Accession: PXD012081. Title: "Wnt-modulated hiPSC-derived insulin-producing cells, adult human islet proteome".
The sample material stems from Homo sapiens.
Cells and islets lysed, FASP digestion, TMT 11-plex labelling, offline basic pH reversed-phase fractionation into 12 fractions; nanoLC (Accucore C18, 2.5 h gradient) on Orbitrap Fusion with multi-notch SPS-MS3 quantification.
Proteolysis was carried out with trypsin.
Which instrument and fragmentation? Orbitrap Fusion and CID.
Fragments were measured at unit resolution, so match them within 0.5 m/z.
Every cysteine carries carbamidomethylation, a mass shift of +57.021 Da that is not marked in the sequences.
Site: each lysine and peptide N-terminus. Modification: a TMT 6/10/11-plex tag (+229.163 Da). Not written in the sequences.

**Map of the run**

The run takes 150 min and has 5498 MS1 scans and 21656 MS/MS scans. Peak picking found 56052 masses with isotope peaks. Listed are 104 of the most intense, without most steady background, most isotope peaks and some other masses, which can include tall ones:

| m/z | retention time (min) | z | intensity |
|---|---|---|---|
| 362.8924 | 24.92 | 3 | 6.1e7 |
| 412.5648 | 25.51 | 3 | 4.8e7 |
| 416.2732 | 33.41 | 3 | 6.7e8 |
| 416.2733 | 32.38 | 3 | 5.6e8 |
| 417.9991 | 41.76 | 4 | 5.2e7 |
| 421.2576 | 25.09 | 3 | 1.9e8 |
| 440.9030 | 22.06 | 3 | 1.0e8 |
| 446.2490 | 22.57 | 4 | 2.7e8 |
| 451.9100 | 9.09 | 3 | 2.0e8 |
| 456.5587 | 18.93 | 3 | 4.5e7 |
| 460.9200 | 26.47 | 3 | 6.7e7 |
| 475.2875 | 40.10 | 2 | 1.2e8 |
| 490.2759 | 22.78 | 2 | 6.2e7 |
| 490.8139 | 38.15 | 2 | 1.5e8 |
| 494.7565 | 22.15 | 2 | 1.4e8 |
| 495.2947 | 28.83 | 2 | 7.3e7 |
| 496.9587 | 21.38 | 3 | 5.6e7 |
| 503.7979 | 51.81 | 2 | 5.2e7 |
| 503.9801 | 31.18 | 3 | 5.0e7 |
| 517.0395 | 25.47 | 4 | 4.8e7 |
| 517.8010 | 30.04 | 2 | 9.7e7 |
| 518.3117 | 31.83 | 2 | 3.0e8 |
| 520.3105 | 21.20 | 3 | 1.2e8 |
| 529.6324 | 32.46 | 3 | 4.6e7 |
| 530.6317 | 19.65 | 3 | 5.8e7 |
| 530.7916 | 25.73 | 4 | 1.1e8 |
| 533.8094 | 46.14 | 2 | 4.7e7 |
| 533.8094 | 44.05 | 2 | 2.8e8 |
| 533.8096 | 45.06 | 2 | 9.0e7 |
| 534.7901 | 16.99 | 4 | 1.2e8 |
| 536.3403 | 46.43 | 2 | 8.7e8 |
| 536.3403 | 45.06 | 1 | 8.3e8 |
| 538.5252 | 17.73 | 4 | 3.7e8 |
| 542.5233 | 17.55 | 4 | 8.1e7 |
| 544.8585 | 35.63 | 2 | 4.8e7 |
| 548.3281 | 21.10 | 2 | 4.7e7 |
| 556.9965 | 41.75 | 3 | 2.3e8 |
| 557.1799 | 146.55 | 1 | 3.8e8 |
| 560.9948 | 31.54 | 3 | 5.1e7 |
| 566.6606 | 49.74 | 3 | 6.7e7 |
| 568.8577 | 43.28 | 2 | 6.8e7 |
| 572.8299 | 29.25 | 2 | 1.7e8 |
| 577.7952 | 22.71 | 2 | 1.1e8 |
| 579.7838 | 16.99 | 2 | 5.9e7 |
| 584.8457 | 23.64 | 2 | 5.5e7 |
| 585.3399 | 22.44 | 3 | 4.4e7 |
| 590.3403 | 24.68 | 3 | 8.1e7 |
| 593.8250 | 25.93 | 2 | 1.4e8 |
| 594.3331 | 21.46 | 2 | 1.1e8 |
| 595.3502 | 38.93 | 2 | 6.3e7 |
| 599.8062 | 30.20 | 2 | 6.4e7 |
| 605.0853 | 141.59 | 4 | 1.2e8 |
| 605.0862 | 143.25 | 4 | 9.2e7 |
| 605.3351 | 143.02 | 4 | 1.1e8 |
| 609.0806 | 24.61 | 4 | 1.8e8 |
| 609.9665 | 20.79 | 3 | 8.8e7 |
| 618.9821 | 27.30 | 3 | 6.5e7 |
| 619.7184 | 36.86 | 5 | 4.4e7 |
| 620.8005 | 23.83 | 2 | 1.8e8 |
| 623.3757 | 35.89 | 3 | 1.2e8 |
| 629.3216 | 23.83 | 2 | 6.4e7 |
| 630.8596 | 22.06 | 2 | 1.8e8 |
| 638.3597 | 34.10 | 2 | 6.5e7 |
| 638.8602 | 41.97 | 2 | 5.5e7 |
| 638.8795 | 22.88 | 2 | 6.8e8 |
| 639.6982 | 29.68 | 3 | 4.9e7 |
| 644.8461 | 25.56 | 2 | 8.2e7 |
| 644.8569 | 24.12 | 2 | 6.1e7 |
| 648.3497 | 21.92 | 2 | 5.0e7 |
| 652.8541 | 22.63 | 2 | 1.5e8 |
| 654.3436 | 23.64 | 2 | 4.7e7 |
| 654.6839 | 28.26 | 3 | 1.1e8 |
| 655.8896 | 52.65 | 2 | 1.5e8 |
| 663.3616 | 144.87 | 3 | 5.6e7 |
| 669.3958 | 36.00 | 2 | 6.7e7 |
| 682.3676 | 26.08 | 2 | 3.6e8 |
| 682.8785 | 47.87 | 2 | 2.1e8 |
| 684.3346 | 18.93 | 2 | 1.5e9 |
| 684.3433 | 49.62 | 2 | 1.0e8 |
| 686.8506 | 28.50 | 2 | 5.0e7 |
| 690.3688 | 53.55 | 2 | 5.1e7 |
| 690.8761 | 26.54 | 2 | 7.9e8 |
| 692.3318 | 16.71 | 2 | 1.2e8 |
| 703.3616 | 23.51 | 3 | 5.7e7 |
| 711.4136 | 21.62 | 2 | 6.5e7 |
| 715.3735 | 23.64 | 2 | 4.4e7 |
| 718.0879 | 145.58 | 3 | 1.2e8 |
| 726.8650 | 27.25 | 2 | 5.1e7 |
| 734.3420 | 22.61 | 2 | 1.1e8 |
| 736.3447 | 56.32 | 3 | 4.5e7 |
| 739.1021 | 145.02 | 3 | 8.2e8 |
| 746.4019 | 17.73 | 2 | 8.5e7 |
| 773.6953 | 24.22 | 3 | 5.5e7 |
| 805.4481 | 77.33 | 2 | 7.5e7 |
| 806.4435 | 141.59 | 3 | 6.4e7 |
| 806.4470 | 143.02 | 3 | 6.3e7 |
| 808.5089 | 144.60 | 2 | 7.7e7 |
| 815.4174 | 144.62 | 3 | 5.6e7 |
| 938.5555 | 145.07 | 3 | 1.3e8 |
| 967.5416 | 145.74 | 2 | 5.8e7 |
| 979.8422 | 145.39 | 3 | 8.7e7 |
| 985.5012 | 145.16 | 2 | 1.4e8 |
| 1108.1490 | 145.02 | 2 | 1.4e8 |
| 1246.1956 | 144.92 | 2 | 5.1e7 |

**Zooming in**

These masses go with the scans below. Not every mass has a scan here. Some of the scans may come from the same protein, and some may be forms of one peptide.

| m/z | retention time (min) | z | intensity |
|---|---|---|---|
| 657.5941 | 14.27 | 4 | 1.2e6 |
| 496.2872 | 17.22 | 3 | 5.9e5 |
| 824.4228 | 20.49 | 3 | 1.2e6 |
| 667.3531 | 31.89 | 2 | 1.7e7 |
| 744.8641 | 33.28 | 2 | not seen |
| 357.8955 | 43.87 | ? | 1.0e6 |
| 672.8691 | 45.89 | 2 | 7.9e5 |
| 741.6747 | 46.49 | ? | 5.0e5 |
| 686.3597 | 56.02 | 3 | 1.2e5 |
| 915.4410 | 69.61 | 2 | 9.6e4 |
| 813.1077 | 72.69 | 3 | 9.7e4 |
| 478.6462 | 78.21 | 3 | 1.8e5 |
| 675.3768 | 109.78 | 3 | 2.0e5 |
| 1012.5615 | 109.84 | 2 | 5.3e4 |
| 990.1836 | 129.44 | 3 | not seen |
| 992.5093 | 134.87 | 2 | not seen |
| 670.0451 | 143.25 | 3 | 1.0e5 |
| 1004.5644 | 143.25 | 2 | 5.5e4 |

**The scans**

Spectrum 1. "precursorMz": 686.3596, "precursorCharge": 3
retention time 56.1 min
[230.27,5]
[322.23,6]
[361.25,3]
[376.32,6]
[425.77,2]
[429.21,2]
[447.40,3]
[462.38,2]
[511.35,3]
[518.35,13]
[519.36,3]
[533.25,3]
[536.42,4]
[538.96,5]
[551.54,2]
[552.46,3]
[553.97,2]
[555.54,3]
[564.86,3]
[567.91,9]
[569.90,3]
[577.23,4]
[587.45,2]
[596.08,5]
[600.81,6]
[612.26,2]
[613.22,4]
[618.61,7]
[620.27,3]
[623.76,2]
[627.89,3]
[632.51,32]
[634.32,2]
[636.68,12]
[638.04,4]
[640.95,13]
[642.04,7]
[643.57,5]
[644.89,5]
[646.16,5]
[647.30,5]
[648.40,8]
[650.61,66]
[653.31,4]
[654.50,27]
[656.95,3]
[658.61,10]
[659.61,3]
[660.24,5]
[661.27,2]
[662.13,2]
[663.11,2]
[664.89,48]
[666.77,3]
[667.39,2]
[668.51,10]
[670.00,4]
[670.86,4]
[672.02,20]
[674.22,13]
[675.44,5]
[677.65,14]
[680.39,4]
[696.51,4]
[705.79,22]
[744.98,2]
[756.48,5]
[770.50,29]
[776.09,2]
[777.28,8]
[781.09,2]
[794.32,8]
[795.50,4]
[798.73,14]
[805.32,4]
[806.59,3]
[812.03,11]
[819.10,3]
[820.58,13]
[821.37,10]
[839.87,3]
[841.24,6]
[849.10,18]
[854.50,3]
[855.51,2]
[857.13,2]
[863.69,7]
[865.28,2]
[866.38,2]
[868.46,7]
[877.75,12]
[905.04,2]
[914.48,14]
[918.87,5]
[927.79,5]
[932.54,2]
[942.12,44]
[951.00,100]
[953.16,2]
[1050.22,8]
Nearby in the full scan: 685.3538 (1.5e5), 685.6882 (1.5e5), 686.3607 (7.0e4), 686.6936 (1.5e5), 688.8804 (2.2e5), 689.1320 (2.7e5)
Fragment assignments: y4 (518.35) | y5 (647.30) | y6 (794.32) | y8^2 (640.95) | y11^2 (798.73) | y12^2 (849.10) | b1 (361.25) | b4 (648.40) | b6^2 (567.91) | b7^2 (632.51) | b11^2 (877.75) | b12^2 (942.12) | b10-18^2 (812.03) | b8^2 or y9^2 (705.79) | y6+i (795.50)
Best match: MTGEEKEFETIER
Estimated probability: 99%

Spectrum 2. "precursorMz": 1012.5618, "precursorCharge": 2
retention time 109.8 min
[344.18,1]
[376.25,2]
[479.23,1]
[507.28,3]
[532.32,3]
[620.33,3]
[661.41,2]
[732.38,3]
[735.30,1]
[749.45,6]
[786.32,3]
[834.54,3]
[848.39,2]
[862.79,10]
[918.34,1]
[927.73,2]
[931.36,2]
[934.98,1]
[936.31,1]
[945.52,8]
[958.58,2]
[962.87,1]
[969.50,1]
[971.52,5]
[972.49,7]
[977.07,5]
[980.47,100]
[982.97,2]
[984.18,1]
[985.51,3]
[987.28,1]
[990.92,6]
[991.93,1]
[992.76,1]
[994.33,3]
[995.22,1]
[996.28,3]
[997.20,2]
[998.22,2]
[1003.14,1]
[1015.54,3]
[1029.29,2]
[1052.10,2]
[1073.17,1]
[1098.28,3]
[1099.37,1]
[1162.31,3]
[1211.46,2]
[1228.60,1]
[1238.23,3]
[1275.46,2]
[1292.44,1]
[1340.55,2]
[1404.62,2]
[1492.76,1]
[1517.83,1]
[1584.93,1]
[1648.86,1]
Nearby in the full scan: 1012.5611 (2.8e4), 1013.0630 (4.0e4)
Fragment assignments: y1 (376.25) | y3 (532.32) | y4 (661.41) | y8 (1015.54) | y11 (1404.62) | b2 (507.28) | b3 (620.33) | b4 (749.45) | b9-17 (1275.46) | a5 (834.54)
Best match: NYIEIM[Oxidation]PSVAEGVK
Estimated probability: 99%

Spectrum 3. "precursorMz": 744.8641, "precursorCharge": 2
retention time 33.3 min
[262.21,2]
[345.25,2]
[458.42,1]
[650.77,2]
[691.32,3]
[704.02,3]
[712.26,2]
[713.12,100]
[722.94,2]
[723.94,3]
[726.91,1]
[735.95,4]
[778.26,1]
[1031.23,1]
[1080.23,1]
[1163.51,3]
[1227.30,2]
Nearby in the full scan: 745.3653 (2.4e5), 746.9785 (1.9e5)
Fragment assignments: y2 (262.21) | b1 (345.25) | p-18^2 (735.95)
Best match: DLSGM[Oxidation]FTTESR
Estimated probability: 90%

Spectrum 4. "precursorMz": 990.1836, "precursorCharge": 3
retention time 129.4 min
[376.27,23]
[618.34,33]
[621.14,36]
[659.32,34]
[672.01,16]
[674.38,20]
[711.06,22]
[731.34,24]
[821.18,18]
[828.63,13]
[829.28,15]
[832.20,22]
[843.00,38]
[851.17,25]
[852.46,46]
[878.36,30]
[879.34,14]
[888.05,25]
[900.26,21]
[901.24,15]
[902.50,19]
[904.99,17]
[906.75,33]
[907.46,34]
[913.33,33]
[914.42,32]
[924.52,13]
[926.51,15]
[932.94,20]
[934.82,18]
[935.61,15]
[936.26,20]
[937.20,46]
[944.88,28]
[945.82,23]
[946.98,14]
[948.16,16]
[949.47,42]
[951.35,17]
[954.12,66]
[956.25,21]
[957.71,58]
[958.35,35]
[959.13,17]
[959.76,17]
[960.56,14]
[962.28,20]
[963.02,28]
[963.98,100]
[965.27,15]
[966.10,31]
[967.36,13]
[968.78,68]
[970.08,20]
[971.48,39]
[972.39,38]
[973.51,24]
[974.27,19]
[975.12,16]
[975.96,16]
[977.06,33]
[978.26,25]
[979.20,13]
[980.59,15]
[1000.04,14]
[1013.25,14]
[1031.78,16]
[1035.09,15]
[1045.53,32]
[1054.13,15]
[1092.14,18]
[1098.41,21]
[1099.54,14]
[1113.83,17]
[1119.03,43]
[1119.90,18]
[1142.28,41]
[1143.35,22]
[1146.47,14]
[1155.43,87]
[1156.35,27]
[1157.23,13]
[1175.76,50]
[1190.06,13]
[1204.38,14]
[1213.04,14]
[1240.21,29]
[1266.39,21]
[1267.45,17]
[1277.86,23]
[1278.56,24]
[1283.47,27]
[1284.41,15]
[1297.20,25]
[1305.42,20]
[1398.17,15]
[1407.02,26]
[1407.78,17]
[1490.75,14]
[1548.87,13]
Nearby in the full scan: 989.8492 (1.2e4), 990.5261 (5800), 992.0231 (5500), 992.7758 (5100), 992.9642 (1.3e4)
Fragment assignments: y1 (376.27) | y4 (618.34) | y5 (731.34) | y6 (878.36) | y10 (1283.47) | y11^2 (711.06) | y14^2 (832.20) | y15^2 (913.33) | b4 (659.32) | b6 (900.26) | b9 (1305.42) | b11 (1490.75) | b13^2 (843.00) | b14^2 (906.75) | b16^2 (963.98) | b17^2 (1045.53) | b18^2 (1119.03) | b19^2 (1175.76) | y8 or y18^2 (1098.41) | y9 or y19^2 (1155.43) | y6+i (879.34) | b6+i (901.24) | y10+i (1284.41)
Best match: SNLDLQLEYGQGHQGGYFLGANK isolated at M+1
Estimated probability: 90%

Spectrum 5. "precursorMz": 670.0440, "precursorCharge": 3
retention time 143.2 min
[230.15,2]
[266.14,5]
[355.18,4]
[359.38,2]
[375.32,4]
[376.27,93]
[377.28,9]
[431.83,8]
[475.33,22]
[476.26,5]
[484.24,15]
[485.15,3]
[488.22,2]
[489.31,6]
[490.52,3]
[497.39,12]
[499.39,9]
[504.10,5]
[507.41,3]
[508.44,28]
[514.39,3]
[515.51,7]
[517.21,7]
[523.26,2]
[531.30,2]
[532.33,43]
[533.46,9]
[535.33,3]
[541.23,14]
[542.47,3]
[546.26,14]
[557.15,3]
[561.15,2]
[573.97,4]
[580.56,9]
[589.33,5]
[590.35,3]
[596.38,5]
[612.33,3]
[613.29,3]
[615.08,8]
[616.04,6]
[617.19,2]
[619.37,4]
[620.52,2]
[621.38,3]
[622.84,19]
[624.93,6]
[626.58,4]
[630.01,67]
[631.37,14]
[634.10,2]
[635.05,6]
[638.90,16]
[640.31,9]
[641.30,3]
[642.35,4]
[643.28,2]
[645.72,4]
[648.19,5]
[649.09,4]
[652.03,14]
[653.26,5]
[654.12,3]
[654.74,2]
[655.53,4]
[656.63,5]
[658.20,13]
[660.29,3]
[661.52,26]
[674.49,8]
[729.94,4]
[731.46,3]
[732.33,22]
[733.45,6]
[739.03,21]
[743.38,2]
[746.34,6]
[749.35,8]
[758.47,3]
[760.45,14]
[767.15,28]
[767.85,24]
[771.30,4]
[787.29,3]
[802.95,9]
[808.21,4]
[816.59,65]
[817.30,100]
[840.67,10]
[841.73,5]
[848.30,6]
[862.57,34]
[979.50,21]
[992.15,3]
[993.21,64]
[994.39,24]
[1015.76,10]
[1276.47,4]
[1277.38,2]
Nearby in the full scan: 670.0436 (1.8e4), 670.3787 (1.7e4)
Compared with scan 2, the neutral mass is about 16.00 Da lighter. Shared peaks include scan 2's b2, b4, y1, y3, y4 and y8.
Fragment assignments: y1 (376.27) | y2 (475.33) | y3 (532.33) | y4 (661.52) | y8 (1015.76) | y8^2 (508.44) | y9^2 (573.97) | b2 (507.41) | b4 (749.35) | b5 (862.57) | b5^2 (431.83) | b6^2 (497.39) | b7^2 (546.26) | b9^2 (638.90) | b10^2 (674.49) | b11^2 (739.03) | b12^2 (767.85) | b13^2 (817.30) | y3-18 (514.39) | y8-18^2 (499.39) | b8-18^2 (580.56) | b9-18^2 or y10^2 (630.01) | y5 or b4-17 (732.33) | y1+i (377.28) | y2+i (476.26) | y3+i (533.46)
Best match: NYIEIMPSVAEGVK
Estimated probability: 99%

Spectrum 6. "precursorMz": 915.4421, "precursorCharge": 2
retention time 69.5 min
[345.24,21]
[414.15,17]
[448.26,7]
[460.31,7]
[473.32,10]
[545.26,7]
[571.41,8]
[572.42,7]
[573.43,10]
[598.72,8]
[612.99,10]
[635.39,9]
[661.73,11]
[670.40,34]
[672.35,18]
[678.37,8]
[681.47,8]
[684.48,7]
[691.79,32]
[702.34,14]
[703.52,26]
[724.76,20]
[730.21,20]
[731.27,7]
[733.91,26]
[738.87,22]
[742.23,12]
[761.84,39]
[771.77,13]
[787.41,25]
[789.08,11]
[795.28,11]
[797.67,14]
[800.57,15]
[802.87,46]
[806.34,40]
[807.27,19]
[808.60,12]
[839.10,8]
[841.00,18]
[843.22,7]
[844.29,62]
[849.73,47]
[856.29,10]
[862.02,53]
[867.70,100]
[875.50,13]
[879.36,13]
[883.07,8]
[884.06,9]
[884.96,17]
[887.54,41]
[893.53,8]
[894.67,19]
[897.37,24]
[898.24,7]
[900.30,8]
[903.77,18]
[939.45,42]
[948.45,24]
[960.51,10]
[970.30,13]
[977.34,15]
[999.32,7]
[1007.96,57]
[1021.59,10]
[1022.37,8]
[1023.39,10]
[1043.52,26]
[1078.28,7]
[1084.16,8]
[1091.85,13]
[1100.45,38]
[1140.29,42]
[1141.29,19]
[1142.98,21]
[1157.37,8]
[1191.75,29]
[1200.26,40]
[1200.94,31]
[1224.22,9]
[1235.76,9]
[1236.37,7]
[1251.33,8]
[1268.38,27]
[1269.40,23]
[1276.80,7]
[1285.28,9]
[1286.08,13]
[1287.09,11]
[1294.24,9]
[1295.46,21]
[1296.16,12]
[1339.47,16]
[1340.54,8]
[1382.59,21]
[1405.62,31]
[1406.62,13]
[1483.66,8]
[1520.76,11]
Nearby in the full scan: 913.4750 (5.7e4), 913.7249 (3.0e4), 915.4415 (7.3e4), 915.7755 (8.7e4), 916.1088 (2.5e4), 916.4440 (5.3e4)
Fragment assignments: y5 (448.26) | y10 (1023.39) | b4 (678.37) | b6 (970.30) | b10 (1382.59) | b11 (1483.66) | y7-17 (672.35)
Best match: M[Oxidation]ETAEYNGQITGASL
Estimated probability: 90%

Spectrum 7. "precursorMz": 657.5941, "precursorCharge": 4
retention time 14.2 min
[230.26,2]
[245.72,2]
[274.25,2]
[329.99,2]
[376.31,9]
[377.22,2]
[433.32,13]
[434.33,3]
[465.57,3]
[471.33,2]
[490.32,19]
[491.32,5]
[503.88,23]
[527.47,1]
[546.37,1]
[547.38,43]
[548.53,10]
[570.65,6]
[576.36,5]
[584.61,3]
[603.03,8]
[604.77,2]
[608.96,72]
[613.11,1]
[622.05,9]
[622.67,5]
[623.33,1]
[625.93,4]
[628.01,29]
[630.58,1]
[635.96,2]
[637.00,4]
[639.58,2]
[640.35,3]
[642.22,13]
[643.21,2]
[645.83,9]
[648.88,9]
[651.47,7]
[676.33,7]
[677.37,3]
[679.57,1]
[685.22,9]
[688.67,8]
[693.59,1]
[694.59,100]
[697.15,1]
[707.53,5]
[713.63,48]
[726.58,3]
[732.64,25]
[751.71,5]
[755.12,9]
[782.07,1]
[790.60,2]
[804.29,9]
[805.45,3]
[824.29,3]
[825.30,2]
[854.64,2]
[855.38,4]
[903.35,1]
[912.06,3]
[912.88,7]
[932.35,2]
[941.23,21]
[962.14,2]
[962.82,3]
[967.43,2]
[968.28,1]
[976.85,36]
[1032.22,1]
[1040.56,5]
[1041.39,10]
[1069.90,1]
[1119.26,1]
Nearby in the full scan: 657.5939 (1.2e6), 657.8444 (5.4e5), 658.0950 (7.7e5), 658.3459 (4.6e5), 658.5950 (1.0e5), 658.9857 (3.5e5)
Fragment assignments: y1 (376.31) | y2 (433.32) | y3 (490.32) | y3^2 (245.72) | y4 (547.38) | y5 (676.33) | y7 (804.29) | b10^2 (755.12) | b10^3 (503.88) | b14^2 (941.23) | b14^3 (628.01) | b15^2 (976.85) | b16^2 (1041.39) | b16^3 (694.59) | b17^3 (713.63) | b18^3 (732.64) | a2 (471.33) | b13^3 or y11-18^2 (608.96) | y1+i (377.22) | y2+i (434.33) | y3+i (491.32) | y4+i (548.53) | y5+i (677.37) | y7+i (805.45)
Best match: RLQQQQRPEDAEDGAEGGGK
Estimated probability: 99%

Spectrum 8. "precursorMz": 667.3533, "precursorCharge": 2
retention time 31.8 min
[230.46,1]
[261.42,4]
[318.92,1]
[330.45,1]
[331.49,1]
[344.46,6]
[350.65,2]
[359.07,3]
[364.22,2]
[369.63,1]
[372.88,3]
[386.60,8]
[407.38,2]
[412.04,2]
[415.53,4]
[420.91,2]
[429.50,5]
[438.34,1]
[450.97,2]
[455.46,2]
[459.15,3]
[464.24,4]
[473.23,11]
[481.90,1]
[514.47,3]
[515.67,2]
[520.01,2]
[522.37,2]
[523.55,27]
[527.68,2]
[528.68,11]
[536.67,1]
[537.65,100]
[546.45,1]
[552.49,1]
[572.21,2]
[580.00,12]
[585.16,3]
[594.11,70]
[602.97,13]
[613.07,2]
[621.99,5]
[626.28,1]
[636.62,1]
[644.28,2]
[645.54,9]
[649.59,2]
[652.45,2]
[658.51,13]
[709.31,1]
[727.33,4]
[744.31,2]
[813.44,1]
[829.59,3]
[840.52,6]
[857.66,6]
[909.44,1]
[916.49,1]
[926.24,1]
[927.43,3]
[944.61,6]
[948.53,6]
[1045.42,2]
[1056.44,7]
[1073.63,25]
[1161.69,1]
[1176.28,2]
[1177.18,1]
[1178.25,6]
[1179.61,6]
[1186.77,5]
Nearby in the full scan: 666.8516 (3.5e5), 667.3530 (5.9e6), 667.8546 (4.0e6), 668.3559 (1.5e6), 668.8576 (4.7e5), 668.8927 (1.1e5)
Fragment assignments: y8 (948.53) | b5 (857.66) | b6 (944.61) | b6^2 (473.23) | b7 (1073.63) | b7^2 (537.65) | b8 (1186.77) | b8^2 (594.11) | b5-17 (840.52) | a5 (829.59) | p-18^2 (658.51)
Best match: RPCTLSELE
Estimated probability: 75%

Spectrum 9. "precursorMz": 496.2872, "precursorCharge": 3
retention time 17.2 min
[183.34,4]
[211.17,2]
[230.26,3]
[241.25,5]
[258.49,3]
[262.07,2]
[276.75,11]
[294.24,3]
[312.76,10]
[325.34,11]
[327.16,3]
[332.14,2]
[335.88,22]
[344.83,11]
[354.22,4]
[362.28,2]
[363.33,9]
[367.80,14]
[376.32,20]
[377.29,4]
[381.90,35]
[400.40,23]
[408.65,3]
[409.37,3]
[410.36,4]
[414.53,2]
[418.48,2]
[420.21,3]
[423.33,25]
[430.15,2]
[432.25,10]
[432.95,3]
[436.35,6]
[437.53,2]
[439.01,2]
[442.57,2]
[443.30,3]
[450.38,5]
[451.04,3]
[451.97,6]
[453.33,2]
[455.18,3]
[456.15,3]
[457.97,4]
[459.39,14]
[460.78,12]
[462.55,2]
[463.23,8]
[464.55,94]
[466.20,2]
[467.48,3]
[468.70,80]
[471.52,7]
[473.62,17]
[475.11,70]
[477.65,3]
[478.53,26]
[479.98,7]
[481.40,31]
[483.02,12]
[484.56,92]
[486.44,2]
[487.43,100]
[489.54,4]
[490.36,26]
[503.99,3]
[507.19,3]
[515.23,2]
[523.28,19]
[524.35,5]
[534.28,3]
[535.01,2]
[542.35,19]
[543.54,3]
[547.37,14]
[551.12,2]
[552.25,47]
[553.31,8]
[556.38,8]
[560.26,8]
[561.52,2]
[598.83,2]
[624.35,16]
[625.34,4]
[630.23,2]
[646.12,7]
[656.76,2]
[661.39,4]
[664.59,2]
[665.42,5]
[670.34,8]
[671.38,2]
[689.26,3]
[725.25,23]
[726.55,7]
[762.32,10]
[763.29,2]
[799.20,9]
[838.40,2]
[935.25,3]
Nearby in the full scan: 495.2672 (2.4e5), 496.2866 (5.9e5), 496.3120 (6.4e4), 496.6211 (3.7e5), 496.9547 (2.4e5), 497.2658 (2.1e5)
Fragment assignments: y1 (376.32) | y2 (523.28) | y3 (624.35) | y3^2 (312.76) | y4 (725.25) | y4^2 (363.33) | y5 (838.40) | y6^2 (468.70) | b2 (481.40) | b3 (552.25) | b3^2 (276.75) | b4^2 (325.34) | b5 (762.32) | b5^2 (381.90) | b6^2 (432.25) | b7^2 (483.02) | b8^2 (556.38) | y6-18^2 (459.39) | b2-18 (463.23) | b6-18^2 (423.33) | b8-18^2 (547.37) | p-18^3 (490.36) | y1+i (377.29) | b3+i (553.31) | y3+i (625.34) | b5+i (763.29)
Best match: NHAPITTM[Oxidation]K
Estimated probability: 99%

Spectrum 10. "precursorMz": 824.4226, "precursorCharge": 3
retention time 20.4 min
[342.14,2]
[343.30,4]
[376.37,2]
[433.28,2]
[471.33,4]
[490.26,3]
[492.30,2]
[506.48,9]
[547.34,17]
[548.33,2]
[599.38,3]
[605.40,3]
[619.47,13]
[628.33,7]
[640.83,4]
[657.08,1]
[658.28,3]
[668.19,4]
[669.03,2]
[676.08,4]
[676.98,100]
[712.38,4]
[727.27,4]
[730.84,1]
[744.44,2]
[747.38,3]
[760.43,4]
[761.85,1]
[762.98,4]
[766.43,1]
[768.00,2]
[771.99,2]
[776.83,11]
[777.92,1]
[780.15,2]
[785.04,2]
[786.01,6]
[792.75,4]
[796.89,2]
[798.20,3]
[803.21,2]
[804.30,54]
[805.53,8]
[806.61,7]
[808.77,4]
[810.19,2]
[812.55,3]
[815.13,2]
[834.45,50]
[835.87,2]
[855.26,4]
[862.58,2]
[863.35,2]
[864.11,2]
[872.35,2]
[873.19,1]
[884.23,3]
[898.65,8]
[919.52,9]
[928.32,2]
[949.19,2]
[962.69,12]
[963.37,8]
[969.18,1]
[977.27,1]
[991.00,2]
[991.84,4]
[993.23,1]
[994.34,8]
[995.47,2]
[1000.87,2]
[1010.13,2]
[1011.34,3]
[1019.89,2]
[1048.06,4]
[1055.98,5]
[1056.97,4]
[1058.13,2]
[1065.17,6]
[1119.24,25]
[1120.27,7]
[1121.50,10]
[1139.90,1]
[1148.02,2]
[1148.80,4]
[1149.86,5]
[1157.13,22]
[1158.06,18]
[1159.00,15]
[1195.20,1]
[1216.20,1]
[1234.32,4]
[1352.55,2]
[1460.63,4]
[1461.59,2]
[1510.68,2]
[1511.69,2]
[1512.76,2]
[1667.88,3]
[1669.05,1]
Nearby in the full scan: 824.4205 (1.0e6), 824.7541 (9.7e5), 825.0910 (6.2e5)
Against scan 7, the neutral mass is about 156.10 Da lighter. Recurring here: that scan's y3, y4 and y7. Moved by the same mass, divided by the ion's charge: that scan's b10^2 to 676.98 (b9^2 here), b15^2 to 898.65 (b14^2 here).
Fragment assignments: y3 (490.26) | y4 (547.34) | y6 (747.38) | y7 (804.30) | y8 (919.52) | y10 (1119.24) | y13 (1460.63) | y14^2 (808.77) | y17^2 (1000.87) | y18^2 (1065.17) | b1 (343.30) | b2 (471.33) | b3 (599.38) | b4 (727.27) | b5 (855.26) | b6^2 (506.48) | b8^2 (619.47) | b9 (1352.55) | b9^2 (676.98) | b10^2 (712.38) | b11^2 (776.83) | b12 (1667.88) | b12^2 (834.45) | b14^2 (898.65) | b15^2 (962.69) | b17^2 (1019.89) | y5-18 (658.28) | b6-17 (994.34) | y4+i (548.33) | b6-17+i (995.47) | y10+i (1120.27) | y13+i (1461.59) | b12+i (1669.05)
Best match: LQQQQRPEDAEDGAEGGGK
Estimated probability: 99%

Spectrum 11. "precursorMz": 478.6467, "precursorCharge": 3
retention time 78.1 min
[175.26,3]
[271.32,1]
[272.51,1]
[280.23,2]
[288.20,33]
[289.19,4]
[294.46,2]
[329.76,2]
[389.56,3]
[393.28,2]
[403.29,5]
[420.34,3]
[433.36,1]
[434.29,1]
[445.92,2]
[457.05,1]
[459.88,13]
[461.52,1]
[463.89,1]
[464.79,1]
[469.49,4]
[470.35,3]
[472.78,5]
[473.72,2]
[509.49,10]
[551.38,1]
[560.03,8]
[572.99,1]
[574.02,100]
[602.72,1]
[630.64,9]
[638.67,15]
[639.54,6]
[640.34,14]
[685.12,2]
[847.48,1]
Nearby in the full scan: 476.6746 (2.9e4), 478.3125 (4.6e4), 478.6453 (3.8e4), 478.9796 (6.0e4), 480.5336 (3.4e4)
Fragment assignments: y1 (175.26) | y2 (288.20) | b3^2 (403.29) | b4^2 (459.88) | b5^2 (509.49) | b6^2 (574.02) | b7^2 (630.64) | b2-18 (640.34) | p-18^3 (472.78)
Best match: KAFIVELR
Estimated probability: 99%

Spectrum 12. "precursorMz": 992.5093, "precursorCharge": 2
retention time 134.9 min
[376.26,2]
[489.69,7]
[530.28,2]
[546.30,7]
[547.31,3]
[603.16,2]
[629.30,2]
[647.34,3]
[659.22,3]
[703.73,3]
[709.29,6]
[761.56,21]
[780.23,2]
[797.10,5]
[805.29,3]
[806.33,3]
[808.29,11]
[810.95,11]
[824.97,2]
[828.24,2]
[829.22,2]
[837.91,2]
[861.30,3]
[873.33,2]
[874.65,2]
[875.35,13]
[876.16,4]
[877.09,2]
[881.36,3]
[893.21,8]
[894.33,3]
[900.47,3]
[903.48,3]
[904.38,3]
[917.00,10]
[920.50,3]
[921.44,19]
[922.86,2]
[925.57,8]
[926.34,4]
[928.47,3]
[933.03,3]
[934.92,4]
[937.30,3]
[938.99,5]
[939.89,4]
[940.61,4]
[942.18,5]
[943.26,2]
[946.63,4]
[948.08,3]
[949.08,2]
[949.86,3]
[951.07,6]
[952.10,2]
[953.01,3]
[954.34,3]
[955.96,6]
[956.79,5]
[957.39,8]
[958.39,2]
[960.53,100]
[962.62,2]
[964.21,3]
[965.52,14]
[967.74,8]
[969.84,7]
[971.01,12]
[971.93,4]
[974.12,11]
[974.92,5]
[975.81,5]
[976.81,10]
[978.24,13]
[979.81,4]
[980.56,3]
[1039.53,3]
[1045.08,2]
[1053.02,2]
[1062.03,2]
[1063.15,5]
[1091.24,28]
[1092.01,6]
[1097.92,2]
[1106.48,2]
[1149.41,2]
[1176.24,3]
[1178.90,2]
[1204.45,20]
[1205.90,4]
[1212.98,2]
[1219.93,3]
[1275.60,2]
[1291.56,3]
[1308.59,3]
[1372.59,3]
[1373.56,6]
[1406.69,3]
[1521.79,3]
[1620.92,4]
Fragment assignments: y8 (893.21) | y12 (1275.60) | b4 (709.29) | b5 (808.29) | b6 (921.44) | b7 (978.24) | b8 (1091.24) | b9 (1204.45) | b10 (1291.56) | b11 (1406.69) | b12 (1521.79) | b12^2 (761.56) | b13^2 (810.95) | b6-18 (903.48) | b7-18 (960.53) | b15-18^2 (917.00) | b14^2 or y8-18 (875.35) | y8+i (894.33)
Best match: HNVEVLGILSDDVETD
Estimated probability: 99%

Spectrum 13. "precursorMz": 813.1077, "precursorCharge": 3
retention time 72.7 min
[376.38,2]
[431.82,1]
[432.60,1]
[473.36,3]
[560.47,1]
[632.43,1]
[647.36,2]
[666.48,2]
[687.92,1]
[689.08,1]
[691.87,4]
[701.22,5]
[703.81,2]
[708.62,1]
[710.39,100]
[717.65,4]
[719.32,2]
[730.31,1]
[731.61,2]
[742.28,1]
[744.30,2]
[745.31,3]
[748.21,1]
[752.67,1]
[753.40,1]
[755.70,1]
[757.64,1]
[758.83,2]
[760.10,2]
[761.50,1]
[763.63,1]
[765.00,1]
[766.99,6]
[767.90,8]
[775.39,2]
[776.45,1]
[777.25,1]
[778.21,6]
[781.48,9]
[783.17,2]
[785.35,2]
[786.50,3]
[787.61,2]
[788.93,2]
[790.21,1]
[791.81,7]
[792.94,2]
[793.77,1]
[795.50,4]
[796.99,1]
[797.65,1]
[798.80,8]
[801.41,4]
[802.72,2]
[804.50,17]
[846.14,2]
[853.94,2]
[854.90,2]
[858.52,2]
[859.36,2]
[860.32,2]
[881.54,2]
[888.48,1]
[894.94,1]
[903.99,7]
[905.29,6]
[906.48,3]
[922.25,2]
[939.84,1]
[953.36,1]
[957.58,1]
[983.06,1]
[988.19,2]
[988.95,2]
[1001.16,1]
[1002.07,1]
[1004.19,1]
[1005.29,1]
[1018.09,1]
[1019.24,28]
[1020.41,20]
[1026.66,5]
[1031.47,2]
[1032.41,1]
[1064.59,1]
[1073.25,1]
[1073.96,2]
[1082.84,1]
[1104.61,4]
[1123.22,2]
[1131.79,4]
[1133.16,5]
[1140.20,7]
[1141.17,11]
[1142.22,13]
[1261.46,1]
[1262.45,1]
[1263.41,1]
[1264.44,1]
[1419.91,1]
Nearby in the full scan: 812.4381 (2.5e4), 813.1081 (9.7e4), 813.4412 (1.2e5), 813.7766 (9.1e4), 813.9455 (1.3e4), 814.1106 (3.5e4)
Fragment assignments: y8 (905.29) | y11^2 (710.39) | y17^2 (1026.66) | b6 (775.39) | b8 (1019.24) | b6+i (776.45) | y8+i (906.48) | b8+i (1020.41)
Best match: GVSSSQEN[Deamidated]GKVWSVASTVR
Estimated probability: 95%

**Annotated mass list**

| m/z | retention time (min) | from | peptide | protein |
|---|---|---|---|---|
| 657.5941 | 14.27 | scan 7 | RLQQQQRPEDAEDGAEGGGK | NSUN2 |
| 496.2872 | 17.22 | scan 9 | NHAPITTM[Oxidation]K | SEMA3C |
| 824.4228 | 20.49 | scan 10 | LQQQQRPEDAEDGAEGGGK | NSUN2 |
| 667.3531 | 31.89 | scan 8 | RPCTLSELE (uncertain) | P4HA1 (or a close relative), if the peptide is right |
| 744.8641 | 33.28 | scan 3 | DLSGM[Oxidation]FTTESR | CPSF1 |
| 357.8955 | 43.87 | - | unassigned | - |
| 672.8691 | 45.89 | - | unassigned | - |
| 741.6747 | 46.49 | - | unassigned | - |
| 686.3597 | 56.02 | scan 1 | MTGEEKEFETIER | CPSF1 |
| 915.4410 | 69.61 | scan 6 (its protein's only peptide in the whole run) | M[Oxidation]ETAEYNGQITGASL | NR2C2 (rests on one peptide) |
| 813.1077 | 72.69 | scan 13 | GVSSSQEN[Deamidated]GKVWSVASTVR | CADM4 |
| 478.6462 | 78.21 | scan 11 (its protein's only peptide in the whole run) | KAFIVELR | MAP3K7 (rests on one peptide) |
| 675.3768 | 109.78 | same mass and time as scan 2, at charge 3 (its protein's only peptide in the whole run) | NYIEIM[Oxidation]PSVAEGVK | WNT3 (rests on one peptide) |
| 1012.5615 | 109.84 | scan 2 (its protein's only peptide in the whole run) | NYIEIM[Oxidation]PSVAEGVK | WNT3 (rests on one peptide) |
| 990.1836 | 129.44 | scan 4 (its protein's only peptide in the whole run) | SNLDLQLEYGQGHQGGYFLGANK isolated at M+1 | MAP4K3 (rests on one peptide) |
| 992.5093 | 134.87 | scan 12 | HNVEVLGILSDDVETD | GSPT1 |
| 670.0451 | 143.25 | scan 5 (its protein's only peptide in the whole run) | NYIEIMPSVAEGVK | WNT3 (rests on one peptide) |
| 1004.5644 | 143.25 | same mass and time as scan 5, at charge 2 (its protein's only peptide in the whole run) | NYIEIMPSVAEGVK | WNT3 (rests on one peptide) |

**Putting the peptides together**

- Scans 1 and 3: 2 peptides of Cleavage and polyadenylation specificity factor subunit 1 (CPSF1, Q10570). These scans cover residues 703-713 and 1050-1062 of its 1443 residues.
- Scans 7 and 10: 2 peptides of RNA cytosine C(5)-methyltransferase NSUN2 (NSUN2, Q08J23). These scans cover residues 9-28 of its 767 residues.